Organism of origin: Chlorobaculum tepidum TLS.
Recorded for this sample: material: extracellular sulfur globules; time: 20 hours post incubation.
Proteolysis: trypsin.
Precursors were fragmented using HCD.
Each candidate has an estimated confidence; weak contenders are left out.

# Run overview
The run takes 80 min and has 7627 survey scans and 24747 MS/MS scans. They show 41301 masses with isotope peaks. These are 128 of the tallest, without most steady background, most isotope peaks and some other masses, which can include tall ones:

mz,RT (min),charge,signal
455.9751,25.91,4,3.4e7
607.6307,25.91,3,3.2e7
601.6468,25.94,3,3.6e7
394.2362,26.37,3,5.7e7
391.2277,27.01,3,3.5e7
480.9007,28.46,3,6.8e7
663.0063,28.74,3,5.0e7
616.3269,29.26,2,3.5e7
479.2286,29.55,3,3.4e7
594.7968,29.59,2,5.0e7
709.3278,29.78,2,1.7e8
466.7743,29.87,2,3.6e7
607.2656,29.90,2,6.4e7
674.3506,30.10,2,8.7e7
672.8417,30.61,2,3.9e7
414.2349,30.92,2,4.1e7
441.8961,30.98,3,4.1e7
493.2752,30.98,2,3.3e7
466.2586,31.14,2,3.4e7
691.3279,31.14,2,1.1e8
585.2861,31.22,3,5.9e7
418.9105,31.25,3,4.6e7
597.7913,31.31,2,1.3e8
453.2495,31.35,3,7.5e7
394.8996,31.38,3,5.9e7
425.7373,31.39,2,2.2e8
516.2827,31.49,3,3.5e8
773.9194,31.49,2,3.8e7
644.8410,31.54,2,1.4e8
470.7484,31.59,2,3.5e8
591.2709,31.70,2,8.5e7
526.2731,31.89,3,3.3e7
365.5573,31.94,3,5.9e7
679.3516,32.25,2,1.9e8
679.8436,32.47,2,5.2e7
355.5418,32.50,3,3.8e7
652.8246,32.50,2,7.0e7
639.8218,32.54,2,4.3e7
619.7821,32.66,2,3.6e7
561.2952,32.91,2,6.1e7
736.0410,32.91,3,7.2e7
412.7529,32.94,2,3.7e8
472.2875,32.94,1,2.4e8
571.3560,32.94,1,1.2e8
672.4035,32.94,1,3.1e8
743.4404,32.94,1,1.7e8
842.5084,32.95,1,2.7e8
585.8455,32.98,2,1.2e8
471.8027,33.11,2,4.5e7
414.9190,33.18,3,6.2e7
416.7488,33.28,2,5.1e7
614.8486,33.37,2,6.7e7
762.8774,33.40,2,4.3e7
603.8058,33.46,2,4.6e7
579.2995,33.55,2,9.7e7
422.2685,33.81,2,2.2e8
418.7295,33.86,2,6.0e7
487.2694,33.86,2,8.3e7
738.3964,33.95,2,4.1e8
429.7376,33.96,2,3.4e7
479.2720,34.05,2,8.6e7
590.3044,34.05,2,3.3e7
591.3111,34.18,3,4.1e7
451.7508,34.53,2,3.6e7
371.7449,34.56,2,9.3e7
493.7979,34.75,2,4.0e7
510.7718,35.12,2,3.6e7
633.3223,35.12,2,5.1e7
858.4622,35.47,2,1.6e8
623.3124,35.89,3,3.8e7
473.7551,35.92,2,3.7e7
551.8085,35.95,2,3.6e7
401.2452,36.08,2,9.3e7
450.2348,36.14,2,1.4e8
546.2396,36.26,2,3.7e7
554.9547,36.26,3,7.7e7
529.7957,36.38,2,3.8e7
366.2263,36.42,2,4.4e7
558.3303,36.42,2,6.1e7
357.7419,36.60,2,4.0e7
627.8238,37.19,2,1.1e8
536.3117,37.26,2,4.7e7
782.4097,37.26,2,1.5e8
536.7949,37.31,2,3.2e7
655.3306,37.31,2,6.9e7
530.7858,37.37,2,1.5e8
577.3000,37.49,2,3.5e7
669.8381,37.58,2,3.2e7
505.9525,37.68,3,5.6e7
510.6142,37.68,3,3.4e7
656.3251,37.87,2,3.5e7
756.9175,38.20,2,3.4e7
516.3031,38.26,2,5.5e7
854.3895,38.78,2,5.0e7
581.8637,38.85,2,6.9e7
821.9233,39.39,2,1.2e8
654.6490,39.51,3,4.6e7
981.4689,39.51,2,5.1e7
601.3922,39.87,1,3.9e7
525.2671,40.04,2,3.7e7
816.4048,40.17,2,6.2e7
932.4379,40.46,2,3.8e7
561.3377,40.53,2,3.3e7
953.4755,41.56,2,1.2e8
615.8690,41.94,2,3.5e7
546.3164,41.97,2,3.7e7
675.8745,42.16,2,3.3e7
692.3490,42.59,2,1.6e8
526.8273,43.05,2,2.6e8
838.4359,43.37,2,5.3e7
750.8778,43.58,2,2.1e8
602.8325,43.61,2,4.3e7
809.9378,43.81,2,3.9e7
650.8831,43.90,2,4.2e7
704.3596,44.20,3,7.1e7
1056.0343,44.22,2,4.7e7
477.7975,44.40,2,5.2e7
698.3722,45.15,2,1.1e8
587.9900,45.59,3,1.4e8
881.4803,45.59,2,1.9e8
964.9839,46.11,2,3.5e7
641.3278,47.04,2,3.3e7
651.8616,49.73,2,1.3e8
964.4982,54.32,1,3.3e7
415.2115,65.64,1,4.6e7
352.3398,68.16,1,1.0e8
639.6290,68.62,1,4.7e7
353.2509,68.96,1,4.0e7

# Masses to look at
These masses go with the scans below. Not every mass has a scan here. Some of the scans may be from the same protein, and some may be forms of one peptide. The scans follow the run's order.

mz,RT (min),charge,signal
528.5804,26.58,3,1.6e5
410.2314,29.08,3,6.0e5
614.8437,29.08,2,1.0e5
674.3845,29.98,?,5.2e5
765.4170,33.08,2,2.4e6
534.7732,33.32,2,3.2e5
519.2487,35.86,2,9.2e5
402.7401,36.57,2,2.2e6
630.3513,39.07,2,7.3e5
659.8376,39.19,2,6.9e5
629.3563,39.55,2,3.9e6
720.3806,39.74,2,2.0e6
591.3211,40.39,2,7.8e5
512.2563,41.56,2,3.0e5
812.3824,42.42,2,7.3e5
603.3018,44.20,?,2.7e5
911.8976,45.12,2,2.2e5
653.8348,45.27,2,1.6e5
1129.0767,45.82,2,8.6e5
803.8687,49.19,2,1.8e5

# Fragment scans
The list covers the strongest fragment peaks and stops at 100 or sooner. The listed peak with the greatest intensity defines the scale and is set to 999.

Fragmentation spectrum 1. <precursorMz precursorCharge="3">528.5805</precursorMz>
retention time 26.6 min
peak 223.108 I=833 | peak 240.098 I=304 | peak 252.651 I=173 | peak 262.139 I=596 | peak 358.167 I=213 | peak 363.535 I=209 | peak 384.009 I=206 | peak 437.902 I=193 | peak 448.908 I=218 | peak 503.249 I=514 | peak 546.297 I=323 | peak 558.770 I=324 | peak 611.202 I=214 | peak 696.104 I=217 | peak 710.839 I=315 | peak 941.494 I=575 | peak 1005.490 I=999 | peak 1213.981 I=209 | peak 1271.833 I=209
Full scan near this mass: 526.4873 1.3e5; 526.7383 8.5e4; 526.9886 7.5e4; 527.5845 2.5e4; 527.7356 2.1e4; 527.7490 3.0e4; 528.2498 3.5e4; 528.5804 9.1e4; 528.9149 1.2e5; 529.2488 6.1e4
Sequence: YSAEQPEM(ox)KLEDK, high
Annotated peaks: 262.14 = y2; 1005.49 = y8; 503.25 = y8 2+; 710.84 = y12 2+; 941.49 = y8-CH4SO; 558.77 = y9-NH3 2+; 223.11 = a2

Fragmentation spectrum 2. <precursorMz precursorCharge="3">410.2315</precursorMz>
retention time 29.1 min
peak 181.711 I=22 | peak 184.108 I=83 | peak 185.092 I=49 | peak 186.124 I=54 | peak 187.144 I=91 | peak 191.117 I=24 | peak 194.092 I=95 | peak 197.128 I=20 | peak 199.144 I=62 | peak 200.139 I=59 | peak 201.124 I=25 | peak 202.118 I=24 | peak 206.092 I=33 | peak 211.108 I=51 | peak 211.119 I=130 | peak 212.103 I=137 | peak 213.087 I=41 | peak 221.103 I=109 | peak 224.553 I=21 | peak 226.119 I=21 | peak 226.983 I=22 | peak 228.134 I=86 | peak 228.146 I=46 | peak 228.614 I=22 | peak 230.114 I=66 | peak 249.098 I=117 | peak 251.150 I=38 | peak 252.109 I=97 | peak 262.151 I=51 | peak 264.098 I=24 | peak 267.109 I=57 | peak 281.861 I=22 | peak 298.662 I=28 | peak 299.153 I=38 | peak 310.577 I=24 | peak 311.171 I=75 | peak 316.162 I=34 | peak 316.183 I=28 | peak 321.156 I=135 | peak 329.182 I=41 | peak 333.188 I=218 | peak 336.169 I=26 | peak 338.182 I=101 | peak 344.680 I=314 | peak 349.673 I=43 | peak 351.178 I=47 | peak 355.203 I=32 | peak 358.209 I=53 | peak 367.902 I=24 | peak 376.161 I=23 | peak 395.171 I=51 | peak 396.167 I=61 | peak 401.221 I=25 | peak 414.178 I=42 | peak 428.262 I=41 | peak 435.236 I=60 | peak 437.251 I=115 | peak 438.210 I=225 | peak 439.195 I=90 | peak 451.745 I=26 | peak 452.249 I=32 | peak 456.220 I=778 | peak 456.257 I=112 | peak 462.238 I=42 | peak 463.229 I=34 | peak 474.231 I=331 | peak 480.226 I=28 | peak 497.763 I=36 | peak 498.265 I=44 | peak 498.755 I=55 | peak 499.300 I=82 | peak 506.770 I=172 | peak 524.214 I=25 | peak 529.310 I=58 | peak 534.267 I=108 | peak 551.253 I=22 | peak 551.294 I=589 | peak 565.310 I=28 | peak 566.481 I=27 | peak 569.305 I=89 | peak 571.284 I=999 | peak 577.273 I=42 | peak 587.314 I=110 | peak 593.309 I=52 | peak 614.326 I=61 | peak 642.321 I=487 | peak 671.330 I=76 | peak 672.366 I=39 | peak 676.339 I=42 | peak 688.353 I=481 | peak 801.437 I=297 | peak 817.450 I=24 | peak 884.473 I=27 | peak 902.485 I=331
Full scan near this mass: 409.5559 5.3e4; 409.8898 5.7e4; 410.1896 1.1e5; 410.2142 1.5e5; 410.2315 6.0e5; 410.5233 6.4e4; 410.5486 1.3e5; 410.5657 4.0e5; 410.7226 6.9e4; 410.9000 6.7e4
Sequence: VVQTIHNVYR, very high
Annotated peaks: 338.18 = y2; 437.25 = y3; 551.29 = y4; 688.35 = y5; 344.68 = y5 2+; 801.44 = y6; 401.22 = y6 2+; 902.49 = y7; 451.75 = y7 2+; 565.31 = y9 2+; 199.14 = b2; 321.16 = y2-NH3; 534.27 = y4-NH3; 671.33 = y5-NH3; 336.17 = y5-NH3 2+; 884.47 = y7-H2O; 506.77 = y8-H2O 2+; 311.17 = VQT-H2O internal; 329.18 = VQT internal; 351.18 = HNV internal

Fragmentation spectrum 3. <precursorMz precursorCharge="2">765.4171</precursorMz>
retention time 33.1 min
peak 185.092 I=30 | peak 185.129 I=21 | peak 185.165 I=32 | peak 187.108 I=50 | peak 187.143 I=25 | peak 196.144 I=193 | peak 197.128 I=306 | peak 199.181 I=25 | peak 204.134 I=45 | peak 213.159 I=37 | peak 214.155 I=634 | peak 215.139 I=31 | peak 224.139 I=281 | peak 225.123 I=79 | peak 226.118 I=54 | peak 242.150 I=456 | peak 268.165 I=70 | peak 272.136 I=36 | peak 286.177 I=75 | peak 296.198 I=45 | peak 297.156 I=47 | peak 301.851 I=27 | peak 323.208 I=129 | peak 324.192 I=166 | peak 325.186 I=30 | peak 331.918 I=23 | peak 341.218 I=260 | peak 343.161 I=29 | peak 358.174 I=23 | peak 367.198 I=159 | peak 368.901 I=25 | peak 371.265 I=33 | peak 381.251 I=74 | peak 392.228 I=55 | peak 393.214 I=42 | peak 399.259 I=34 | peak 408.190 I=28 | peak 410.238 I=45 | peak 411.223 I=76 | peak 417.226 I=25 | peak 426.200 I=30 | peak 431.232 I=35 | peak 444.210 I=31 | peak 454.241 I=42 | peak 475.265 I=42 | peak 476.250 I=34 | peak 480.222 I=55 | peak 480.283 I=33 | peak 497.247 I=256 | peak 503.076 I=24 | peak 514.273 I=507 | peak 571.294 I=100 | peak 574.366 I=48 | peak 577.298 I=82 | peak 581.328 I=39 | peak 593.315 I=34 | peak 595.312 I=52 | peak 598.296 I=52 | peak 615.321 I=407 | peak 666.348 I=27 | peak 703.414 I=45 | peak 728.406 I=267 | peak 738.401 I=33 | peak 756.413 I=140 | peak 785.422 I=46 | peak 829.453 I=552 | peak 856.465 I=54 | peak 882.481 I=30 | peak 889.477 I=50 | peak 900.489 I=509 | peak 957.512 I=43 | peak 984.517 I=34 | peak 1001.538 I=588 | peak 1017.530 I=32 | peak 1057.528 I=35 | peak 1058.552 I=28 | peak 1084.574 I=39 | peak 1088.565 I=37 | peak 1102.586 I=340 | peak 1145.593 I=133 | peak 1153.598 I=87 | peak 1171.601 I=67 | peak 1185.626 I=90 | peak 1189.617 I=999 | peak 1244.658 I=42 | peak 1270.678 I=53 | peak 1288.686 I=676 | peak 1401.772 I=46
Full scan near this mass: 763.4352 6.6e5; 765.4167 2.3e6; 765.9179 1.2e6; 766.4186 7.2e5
Sequence: QLVSTTATITPQNR, very high
Annotated peaks: 514.27 = y4; 615.32 = y5; 728.41 = y6; 829.45 = y7; 900.49 = y8; 1001.54 = y9; 1102.59 = y10; 1189.62 = y11; 595.31 = y11 2+; 1288.69 = y12; 1401.77 = y13; 242.15 = b2; 341.22 = b3; 272.14 = y2-NH3; 497.25 = y4-NH3; 598.30 = y5-NH3; 882.48 = y8-H2O; 984.52 = y9-NH3; 1084.57 = y10-H2O; 1171.60 = y11-H2O; 1270.68 = y12-H2O; 224.14 = b2-H2O; 225.12 = b2-NH3; 323.21 = b3-H2O; 324.19 = b3-NH3; 410.24 = b4-H2O; 411.22 = b4-NH3; 214.16 = a2; 756.41 = precursor-H2O 2+; 185.17 = LV-CO internal; 187.11 = VS internal; 187.14 = TI-CO internal; 197.13 = TI-H2O internal; 213.16 = LV internal; 215.14 = TI internal; 226.12 = PQ internal; 268.17 = ATI-H2O internal; 286.18 = ATI internal

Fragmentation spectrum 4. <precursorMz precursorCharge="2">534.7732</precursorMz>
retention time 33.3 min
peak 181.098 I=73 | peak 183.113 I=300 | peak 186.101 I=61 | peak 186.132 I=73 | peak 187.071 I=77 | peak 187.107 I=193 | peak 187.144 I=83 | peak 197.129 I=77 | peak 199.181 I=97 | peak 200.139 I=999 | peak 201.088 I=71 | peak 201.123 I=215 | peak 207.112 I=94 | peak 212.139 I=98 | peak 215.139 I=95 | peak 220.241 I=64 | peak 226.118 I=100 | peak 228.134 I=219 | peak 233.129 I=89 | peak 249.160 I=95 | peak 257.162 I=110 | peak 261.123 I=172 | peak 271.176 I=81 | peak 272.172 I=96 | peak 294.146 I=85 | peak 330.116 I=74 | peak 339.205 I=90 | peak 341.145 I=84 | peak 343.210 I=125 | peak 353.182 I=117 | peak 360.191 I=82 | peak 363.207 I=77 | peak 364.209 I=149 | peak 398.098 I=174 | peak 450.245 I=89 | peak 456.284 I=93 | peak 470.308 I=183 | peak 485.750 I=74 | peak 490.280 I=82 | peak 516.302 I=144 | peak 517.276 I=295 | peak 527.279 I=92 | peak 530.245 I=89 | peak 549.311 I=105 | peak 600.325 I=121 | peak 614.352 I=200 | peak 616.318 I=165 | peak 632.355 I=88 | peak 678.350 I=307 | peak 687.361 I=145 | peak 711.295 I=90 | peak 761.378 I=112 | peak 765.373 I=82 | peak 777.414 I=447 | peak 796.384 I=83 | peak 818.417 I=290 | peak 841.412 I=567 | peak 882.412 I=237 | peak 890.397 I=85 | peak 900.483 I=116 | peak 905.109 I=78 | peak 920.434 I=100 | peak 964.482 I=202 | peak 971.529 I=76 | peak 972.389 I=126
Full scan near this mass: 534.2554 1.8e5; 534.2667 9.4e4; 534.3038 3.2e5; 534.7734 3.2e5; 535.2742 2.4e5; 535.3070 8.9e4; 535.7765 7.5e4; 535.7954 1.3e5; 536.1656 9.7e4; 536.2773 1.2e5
Sequence: NLYEM(ox)AALK, high
Annotated peaks: 549.31 = y5; 678.35 = y6; 841.41 = y7; 228.13 = b2; 614.35 = y6-CH4SO; 777.41 = y7-CH4SO; 200.14 = a2; 363.21 = a3

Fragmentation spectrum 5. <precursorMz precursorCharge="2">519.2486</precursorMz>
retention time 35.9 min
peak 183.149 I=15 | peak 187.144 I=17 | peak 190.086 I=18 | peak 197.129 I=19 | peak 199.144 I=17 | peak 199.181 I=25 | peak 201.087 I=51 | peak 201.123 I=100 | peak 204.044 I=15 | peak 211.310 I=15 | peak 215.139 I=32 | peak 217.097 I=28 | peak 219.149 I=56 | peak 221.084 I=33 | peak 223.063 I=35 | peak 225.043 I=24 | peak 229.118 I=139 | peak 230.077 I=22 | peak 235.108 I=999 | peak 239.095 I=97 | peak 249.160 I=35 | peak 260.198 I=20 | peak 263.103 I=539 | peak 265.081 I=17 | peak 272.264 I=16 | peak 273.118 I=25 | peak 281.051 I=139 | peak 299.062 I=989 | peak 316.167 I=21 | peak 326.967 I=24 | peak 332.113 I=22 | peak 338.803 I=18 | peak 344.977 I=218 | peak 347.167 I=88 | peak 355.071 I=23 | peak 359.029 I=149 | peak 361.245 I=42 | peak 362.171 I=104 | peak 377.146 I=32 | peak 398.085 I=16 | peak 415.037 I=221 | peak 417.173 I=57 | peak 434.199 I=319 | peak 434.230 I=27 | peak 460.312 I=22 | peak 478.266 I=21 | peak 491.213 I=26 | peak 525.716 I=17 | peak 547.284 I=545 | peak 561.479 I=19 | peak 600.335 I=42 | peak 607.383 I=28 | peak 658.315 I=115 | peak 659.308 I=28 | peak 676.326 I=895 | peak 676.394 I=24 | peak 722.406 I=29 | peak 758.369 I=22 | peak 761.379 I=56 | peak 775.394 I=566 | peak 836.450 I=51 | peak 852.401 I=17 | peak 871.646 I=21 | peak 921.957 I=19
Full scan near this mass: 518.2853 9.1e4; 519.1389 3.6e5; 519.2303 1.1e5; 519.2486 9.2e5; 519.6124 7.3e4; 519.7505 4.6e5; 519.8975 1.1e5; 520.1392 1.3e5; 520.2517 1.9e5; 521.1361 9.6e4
Sequence: DFVELSGDR, very high
Annotated peaks: 347.17 = y3; 434.20 = y4; 547.28 = y5; 676.33 = y6; 775.39 = y7; 263.10 = b2; 362.17 = b3; 491.21 = b4; 273.12 = y2-NH3; 417.17 = y4-NH3; 658.32 = y6-H2O; 758.37 = y7-NH3; 235.11 = a2; 201.12 = LS internal; 229.12 = VE internal

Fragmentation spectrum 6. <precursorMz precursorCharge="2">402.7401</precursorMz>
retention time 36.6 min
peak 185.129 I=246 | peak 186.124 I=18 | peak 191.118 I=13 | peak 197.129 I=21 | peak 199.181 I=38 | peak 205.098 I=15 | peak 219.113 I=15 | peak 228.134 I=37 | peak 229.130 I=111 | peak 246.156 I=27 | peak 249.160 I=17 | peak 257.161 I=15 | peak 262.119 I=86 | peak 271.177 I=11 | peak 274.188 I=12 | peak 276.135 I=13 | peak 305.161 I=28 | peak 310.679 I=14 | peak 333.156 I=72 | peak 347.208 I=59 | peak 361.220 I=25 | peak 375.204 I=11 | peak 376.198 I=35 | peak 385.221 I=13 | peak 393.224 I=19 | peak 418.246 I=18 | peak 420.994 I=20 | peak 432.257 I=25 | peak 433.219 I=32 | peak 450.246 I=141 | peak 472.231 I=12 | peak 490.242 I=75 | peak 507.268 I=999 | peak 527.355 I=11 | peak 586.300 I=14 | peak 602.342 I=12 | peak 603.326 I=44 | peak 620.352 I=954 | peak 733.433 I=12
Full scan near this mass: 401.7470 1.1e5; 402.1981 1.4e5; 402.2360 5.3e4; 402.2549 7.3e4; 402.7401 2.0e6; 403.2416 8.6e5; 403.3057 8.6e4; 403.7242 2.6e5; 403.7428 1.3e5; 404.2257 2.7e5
Sequence: AIIGGFAR, very high
Annotated peaks: 246.16 = y2; 393.22 = y3; 450.25 = y4; 507.27 = y5; 620.35 = y6; 310.68 = y6 2+; 733.43 = y7; 185.13 = b2; 229.13 = y2-NH3; 376.20 = y3-NH3; 433.22 = y4-NH3; 490.24 = y5-NH3; 603.33 = y6-NH3; 191.12 = FA-CO internal; 205.10 = GF internal; 219.11 = FA internal; 228.13 = IGG internal; 262.12 = GGF internal; 276.14 = GFA internal; 333.16 = GGFA internal; 375.20 = IGGF internal

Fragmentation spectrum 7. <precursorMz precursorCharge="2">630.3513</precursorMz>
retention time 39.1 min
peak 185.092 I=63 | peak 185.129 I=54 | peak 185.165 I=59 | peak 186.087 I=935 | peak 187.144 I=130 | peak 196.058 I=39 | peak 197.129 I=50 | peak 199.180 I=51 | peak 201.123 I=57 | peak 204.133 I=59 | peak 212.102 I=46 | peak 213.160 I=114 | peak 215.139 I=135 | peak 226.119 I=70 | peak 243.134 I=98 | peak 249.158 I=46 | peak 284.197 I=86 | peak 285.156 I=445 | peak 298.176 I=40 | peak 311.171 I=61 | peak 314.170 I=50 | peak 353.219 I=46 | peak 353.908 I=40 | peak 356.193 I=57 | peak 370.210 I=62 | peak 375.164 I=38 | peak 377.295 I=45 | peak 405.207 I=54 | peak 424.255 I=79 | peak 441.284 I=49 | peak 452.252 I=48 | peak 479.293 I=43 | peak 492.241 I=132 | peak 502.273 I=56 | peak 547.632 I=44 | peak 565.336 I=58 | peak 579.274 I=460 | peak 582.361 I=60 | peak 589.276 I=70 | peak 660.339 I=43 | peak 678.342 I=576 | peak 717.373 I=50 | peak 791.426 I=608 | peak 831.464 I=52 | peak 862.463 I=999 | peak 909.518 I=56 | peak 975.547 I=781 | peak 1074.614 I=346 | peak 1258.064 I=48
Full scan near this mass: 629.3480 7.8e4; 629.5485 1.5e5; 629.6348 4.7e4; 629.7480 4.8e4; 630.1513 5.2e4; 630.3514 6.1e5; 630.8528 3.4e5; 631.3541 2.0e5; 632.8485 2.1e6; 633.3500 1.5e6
Sequence: GQVLALVSSTER, very high
Annotated peaks: 405.21 = y3; 492.24 = y4; 579.27 = y5; 678.34 = y6; 791.43 = y7; 862.46 = y8; 975.55 = y9; 1074.61 = y10; 186.09 = b2; 285.16 = b3; 582.36 = b6; 452.25 = b5-NH3; 565.34 = b6-NH3; 185.13 = LA internal; 185.17 = VL-CO internal; 213.16 = VL internal; 284.20 = VLA internal

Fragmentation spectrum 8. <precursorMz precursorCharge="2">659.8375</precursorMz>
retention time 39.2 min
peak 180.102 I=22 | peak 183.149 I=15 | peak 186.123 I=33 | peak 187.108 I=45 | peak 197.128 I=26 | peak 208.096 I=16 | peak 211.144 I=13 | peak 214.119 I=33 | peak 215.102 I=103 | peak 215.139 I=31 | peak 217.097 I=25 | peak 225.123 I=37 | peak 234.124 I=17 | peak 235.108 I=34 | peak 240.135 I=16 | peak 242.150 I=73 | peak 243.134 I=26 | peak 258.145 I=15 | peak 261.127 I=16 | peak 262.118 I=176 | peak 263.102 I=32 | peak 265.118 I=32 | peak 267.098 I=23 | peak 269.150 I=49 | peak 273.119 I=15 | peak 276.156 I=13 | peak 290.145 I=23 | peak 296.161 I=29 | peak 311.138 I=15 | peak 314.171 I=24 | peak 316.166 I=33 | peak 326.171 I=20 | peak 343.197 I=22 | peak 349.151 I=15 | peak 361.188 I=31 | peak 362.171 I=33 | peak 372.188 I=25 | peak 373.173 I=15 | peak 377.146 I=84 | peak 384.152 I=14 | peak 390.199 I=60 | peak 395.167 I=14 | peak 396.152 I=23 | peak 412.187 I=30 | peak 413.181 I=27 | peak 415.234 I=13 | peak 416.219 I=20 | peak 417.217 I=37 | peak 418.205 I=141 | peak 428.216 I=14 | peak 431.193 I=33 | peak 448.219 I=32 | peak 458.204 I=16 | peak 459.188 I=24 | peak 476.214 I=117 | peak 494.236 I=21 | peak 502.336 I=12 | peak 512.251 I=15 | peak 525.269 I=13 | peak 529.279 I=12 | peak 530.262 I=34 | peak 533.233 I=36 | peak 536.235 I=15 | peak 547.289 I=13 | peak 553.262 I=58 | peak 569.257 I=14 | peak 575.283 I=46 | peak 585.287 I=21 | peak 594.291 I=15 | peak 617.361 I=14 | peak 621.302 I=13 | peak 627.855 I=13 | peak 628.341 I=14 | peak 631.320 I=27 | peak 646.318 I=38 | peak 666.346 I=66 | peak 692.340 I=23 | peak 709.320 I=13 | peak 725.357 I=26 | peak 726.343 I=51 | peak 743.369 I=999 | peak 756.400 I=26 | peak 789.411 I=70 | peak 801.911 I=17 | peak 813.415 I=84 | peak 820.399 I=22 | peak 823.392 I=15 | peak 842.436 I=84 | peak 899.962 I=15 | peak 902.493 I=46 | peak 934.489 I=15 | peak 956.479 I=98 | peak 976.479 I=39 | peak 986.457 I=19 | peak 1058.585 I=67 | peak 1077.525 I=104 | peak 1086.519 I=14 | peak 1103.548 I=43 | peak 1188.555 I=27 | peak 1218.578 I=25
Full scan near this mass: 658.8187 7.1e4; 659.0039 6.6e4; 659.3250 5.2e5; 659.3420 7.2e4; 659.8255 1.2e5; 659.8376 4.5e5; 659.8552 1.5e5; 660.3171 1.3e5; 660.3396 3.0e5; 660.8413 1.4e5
Sequence: IQTYFLYNEK, very high
Annotated peaks: 276.16 = y2; 390.20 = y3; 553.26 = y4; 666.35 = y5; 813.42 = y6; 976.48 = y7; 1077.53 = y8; 242.15 = b2; 343.20 = b3; 258.15 = y2-H2O; 372.19 = y3-H2O; 373.17 = y3-NH3; 536.24 = y4-NH3; 530.26 = y8-H2O 2+; 1188.56 = y9-NH3; 594.29 = y9-H2O 2+; 225.12 = b2-NH3; 326.17 = b3-NH3
Probably co-isolated: VDFNVPLDQDR (2+), giving 215.10 = b2; 290.15 = y2; 362.17 = b3; 418.21 = y3; 476.21 = b4; 533.23 = y4; 575.28 = b5; 646.32 = y5; 743.37 = y6; 842.44 = y7; 956.48 = y8; 1103.55 = y9; 1218.58 = y10

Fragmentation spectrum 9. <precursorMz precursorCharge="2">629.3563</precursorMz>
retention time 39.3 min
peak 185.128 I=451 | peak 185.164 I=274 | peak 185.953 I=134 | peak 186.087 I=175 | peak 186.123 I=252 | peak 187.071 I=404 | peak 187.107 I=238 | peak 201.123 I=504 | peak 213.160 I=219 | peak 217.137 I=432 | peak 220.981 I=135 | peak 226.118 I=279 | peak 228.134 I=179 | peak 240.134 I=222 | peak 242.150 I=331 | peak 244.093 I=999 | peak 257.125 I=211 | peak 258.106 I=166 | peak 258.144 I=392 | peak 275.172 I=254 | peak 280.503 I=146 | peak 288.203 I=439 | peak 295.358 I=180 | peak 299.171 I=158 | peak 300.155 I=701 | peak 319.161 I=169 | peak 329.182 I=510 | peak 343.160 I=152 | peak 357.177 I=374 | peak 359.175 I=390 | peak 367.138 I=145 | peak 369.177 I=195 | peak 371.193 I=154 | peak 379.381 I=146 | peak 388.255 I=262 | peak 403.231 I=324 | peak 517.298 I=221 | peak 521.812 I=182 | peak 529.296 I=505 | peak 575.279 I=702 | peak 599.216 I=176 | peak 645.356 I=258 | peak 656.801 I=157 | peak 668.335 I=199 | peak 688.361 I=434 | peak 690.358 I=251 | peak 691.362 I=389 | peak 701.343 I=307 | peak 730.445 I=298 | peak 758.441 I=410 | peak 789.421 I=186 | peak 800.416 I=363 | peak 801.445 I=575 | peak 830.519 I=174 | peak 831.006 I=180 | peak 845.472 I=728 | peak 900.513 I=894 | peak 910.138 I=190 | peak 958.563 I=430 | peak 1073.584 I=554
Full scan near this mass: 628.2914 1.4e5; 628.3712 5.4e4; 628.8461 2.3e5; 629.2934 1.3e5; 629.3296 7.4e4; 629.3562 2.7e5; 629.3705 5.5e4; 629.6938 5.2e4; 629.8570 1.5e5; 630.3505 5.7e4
Sequence: LADLSIQELQK, very high
Annotated peaks: 275.17 = y2; 388.26 = y3; 517.30 = y4; 645.36 = y5; 758.44 = y6; 845.47 = y7; 958.56 = y8; 1073.58 = y9; 185.13 = b2; 300.16 = b3; 258.14 = y2-NH3; 329.18 = SIQ internal; 371.19 = IQE internal
Probably co-isolated: MLNVVGDPIDGK (2+), giving 319.16 = y3; 359.18 = b3; 529.30 = y5; 701.34 = y7; 800.42 = y8

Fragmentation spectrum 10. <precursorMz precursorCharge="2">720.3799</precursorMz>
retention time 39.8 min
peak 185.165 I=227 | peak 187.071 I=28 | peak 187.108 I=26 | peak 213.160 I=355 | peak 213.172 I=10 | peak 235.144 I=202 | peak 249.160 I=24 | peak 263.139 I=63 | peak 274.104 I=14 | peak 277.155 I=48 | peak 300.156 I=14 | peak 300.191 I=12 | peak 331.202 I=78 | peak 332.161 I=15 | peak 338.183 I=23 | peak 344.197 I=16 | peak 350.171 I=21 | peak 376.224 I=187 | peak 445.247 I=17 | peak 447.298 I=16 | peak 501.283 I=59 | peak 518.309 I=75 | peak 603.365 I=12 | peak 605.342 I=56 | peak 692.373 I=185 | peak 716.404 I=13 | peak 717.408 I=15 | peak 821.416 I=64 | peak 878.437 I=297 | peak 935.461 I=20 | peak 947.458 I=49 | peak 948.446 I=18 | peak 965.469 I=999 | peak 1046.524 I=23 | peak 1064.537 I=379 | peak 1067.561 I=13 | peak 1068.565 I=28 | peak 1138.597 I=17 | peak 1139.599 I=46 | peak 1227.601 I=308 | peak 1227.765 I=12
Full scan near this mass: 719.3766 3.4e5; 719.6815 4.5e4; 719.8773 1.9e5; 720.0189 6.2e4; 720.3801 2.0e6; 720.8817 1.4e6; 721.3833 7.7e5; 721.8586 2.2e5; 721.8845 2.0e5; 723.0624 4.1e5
Sequence: VLYVSGESSPFVR, very high
Annotated peaks: 518.31 = y4; 605.34 = y5; 692.37 = y6; 821.42 = y7; 878.44 = y8; 965.47 = y9; 1064.54 = y10; 1227.60 = y11; 213.16 = b2; 376.22 = b3; 501.28 = y4-NH3; 947.46 = y9-H2O; 948.45 = y9-NH3; 1046.52 = y10-H2O; 185.17 = a2; 187.07 = GE internal; 187.11 = VS internal; 235.14 = YV-CO internal; 249.16 = LY-CO internal; 263.14 = YV internal; 274.10 = SGE internal; 277.16 = LY internal; 332.16 = SPF internal; 344.20 = PFV internal; 350.17 = YVS internal

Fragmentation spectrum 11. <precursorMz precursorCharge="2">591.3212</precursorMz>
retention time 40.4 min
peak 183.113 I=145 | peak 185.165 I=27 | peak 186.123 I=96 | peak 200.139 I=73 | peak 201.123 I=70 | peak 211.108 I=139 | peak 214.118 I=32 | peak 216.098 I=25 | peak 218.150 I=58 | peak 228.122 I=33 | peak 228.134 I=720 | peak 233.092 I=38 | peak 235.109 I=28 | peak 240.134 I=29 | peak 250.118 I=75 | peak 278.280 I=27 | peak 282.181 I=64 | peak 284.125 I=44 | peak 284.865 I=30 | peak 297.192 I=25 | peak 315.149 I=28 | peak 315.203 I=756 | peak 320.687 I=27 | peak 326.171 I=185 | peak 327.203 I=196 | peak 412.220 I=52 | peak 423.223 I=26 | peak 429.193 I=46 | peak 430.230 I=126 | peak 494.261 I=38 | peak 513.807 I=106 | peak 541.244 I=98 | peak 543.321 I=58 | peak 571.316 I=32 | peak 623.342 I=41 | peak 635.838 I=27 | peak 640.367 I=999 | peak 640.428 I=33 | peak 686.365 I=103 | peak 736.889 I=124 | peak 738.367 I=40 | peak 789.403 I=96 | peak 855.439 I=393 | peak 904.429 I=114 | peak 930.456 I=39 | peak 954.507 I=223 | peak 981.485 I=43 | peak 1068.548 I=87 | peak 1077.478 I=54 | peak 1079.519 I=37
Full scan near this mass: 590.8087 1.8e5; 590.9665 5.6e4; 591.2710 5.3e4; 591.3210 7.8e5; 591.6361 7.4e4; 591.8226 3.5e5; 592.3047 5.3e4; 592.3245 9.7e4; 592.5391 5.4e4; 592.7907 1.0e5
Sequence: unidentified

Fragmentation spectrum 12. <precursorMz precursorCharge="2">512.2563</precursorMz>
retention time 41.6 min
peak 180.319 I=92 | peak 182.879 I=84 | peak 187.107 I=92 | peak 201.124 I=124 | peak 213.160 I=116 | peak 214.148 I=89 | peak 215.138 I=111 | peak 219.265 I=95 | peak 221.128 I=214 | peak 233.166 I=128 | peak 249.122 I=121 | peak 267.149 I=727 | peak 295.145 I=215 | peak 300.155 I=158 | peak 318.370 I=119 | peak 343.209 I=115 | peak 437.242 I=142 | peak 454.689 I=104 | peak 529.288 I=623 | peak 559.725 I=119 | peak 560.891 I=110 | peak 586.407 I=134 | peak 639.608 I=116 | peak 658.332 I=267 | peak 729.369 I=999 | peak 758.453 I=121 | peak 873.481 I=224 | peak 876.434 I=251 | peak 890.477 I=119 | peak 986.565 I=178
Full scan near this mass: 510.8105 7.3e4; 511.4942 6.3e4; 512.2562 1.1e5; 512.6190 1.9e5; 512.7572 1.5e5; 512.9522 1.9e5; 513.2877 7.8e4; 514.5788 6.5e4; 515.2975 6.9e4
Sequence: FFAEWPAR, very high
Annotated peaks: 343.21 = y3; 529.29 = y4; 658.33 = y5; 729.37 = y6; 876.43 = y7; 295.15 = b2; 267.15 = a2

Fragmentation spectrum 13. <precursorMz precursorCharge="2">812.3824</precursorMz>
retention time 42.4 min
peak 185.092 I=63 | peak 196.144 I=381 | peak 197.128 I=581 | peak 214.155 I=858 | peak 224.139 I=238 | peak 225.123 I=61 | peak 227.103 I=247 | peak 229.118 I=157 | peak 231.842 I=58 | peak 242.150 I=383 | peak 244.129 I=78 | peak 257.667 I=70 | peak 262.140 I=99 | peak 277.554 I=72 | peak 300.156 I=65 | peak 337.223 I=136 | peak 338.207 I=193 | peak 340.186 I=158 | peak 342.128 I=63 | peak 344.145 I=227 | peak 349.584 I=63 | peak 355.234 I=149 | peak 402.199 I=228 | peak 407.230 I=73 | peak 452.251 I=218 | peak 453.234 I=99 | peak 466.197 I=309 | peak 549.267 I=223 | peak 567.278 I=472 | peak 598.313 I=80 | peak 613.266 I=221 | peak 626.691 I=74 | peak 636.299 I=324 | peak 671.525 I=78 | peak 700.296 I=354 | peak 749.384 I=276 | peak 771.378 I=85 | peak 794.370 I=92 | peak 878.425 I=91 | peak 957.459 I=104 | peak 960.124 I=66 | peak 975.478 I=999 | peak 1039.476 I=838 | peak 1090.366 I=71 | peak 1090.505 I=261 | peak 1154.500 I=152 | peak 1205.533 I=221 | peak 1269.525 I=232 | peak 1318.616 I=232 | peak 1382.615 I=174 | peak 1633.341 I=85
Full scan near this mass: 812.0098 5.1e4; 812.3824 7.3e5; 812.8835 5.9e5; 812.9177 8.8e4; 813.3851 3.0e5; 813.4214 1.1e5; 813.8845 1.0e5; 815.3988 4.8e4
Sequence: QLLDDPELSFGM(ox)DK, very high
Annotated peaks: 262.14 = y2; 466.20 = y4; 613.27 = y5; 700.30 = y6; 1039.48 = y9; 1154.50 = y10; 1269.53 = y11; 1382.62 = y12; 242.15 = b2; 355.23 = b3; 244.13 = y2-H2O; 402.20 = y4-CH4SO; 549.27 = y5-CH4SO; 636.30 = y6-CH4SO; 749.38 = y7-CH4SO; 878.43 = y8-CH4SO; 975.48 = y9-CH4SO; 1090.51 = y10-CH4SO; 1205.53 = y11-CH4SO; 1318.62 = y12-CH4SO; 224.14 = b2-H2O; 225.12 = b2-NH3; 337.22 = b3-H2O; 338.21 = b3-NH3; 452.25 = b4-H2O; 453.23 = b4-NH3; 567.28 = b5-H2O; 214.16 = a2; 227.10 = PE internal; 229.12 = LD internal; 340.19 = PEL internal; 342.13 = DPE internal; 344.15 = LDD internal

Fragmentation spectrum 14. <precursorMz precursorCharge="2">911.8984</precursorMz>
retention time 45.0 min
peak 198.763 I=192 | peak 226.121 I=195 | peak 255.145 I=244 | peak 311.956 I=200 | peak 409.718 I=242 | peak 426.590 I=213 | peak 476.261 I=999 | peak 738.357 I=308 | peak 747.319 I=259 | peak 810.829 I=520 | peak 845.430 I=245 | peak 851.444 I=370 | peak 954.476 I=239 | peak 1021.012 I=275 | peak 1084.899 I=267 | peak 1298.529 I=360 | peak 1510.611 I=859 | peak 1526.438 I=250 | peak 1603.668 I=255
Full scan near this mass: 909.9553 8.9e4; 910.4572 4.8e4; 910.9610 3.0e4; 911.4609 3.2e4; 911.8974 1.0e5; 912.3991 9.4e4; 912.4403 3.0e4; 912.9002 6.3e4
Sequence: no peptide assigned

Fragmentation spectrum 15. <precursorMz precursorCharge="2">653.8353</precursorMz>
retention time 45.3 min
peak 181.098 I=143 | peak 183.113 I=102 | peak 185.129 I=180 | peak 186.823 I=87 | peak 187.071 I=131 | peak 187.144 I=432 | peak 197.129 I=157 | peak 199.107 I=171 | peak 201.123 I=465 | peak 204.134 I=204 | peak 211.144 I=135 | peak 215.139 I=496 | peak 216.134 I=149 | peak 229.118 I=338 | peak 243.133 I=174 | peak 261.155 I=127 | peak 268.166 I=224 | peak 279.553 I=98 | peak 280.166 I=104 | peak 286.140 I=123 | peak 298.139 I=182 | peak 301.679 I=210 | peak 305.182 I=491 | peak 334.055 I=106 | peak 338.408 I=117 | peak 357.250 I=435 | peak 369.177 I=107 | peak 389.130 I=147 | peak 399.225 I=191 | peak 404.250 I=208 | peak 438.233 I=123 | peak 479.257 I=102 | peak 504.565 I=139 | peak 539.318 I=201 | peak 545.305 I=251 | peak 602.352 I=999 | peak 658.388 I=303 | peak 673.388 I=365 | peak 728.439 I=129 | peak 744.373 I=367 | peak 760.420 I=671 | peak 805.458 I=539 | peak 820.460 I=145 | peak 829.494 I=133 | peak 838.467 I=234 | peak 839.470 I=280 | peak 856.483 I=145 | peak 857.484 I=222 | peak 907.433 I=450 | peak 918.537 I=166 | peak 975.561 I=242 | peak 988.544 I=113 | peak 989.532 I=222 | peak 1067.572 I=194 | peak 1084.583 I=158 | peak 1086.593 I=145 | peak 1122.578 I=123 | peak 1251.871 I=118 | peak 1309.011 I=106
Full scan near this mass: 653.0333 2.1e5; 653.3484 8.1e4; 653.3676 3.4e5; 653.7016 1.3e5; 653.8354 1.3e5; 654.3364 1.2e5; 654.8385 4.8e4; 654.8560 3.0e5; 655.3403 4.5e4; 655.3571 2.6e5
Sequence: DSEGLFLAEGLR, high
Annotated peaks: 545.31 = y5; 658.39 = y6; 805.46 = y7; 918.54 = y8; 975.56 = y9; 389.13 = b4; 1086.59 = y10-H2O
Probably co-isolated: ELSKVEGLLDLSAPTVTGK (3+), giving 204.13 = y2; 243.13 = b2; 305.18 = y3; 404.25 = y4; 602.35 = y6; 673.39 = y7; 760.42 = y8; 856.48 = b8; 1084.58 = b10

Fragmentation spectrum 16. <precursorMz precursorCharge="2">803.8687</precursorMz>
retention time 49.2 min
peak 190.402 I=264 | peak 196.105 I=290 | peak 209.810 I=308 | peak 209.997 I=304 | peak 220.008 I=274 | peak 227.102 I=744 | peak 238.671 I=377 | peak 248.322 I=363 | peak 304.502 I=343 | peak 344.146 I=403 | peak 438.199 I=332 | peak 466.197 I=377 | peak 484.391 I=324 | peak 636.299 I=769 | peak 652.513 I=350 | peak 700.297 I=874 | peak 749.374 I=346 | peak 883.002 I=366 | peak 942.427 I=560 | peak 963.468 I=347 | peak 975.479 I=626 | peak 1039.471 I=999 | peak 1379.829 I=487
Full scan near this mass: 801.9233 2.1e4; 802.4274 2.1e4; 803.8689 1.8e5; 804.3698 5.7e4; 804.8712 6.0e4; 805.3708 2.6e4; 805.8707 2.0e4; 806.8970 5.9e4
Relative to scan 13, this peptide measures about 17.03 Da lighter. The peaks in common include that scan's y4, y6 and y9.
Sequence: (pyro)-QLLDDPELSFGM(ox)DK, high
Annotated peaks: 466.20 = y4; 700.30 = y6; 942.43 = y8; 1039.47 = y9; 636.30 = y6-CH4SO; 975.48 = y9-CH4SO; 344.15 = LDD internal

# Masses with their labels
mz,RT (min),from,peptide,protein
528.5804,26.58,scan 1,YSAEQPEM(ox)KLEDK,glgA
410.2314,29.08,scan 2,VVQTIHNVYR,glgA
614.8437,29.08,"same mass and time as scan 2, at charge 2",VVQTIHNVYR,glgA
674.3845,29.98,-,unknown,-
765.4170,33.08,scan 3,QLVSTTATITPQNR,CzcB-like barrel-sandwich hybrid domain-containing protein (Q8KFF0)
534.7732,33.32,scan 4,NLYEM(ox)AALK,accA
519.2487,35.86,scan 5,DFVELSGDR,accA
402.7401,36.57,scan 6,AIIGGFAR,accA
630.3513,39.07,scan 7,GQVLALVSSTER,CzcB-like barrel-sandwich hybrid domain-containing protein (Q8KFF0)
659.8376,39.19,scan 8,IQTYFLYNEK,glgA
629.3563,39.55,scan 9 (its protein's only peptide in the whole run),LADLSIQELQK,CT0611 (rests on one peptide)
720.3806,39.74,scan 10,VLYVSGESSPFVR,glgA
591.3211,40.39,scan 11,unknown,-
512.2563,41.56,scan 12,FFAEWPAR,SpoU rRNA methylase family protein (Q8KBA1)
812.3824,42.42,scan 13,QLLDDPELSFGM(ox)DK,glgA
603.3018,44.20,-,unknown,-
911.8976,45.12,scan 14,unknown,-
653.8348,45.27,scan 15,DSEGLFLAEGLR,SpoU rRNA methylase family protein (Q8KBA1)
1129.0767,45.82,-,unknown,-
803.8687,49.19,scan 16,(pyro)-QLLDDPELSFGM(ox)DK,glgA

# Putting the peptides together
- Scans 1, 2, 8, 10, 13 and 16: 5 peptides of Glycogen synthase (glgA, Q8KAY6). These scans cover residues 8-20, 91-100, 174-183, 234-247 and 280-292 of its 488 residues.
- Scans 3 and 7: 2 peptides of CzcB-like barrel-sandwich hybrid domain-containing protein (CT0377, Q8KFF0). These scans cover residues 50-63 and 88-99 of its 327 residues.
- Scans 4, 5 and 6: 3 peptides of Acetyl-coenzyme A carboxylase carboxyl transferase subunit alpha (accA, Q8KG09). These scans cover residues 91-99, 106-113 and 196-204 of its 334 residues.
- Scans 12 and 15: 2 peptides of SpoU rRNA methylase family protein (CT1888, Q8KBA1). These scans cover residues 27-38 and 203-210 of its 263 residues.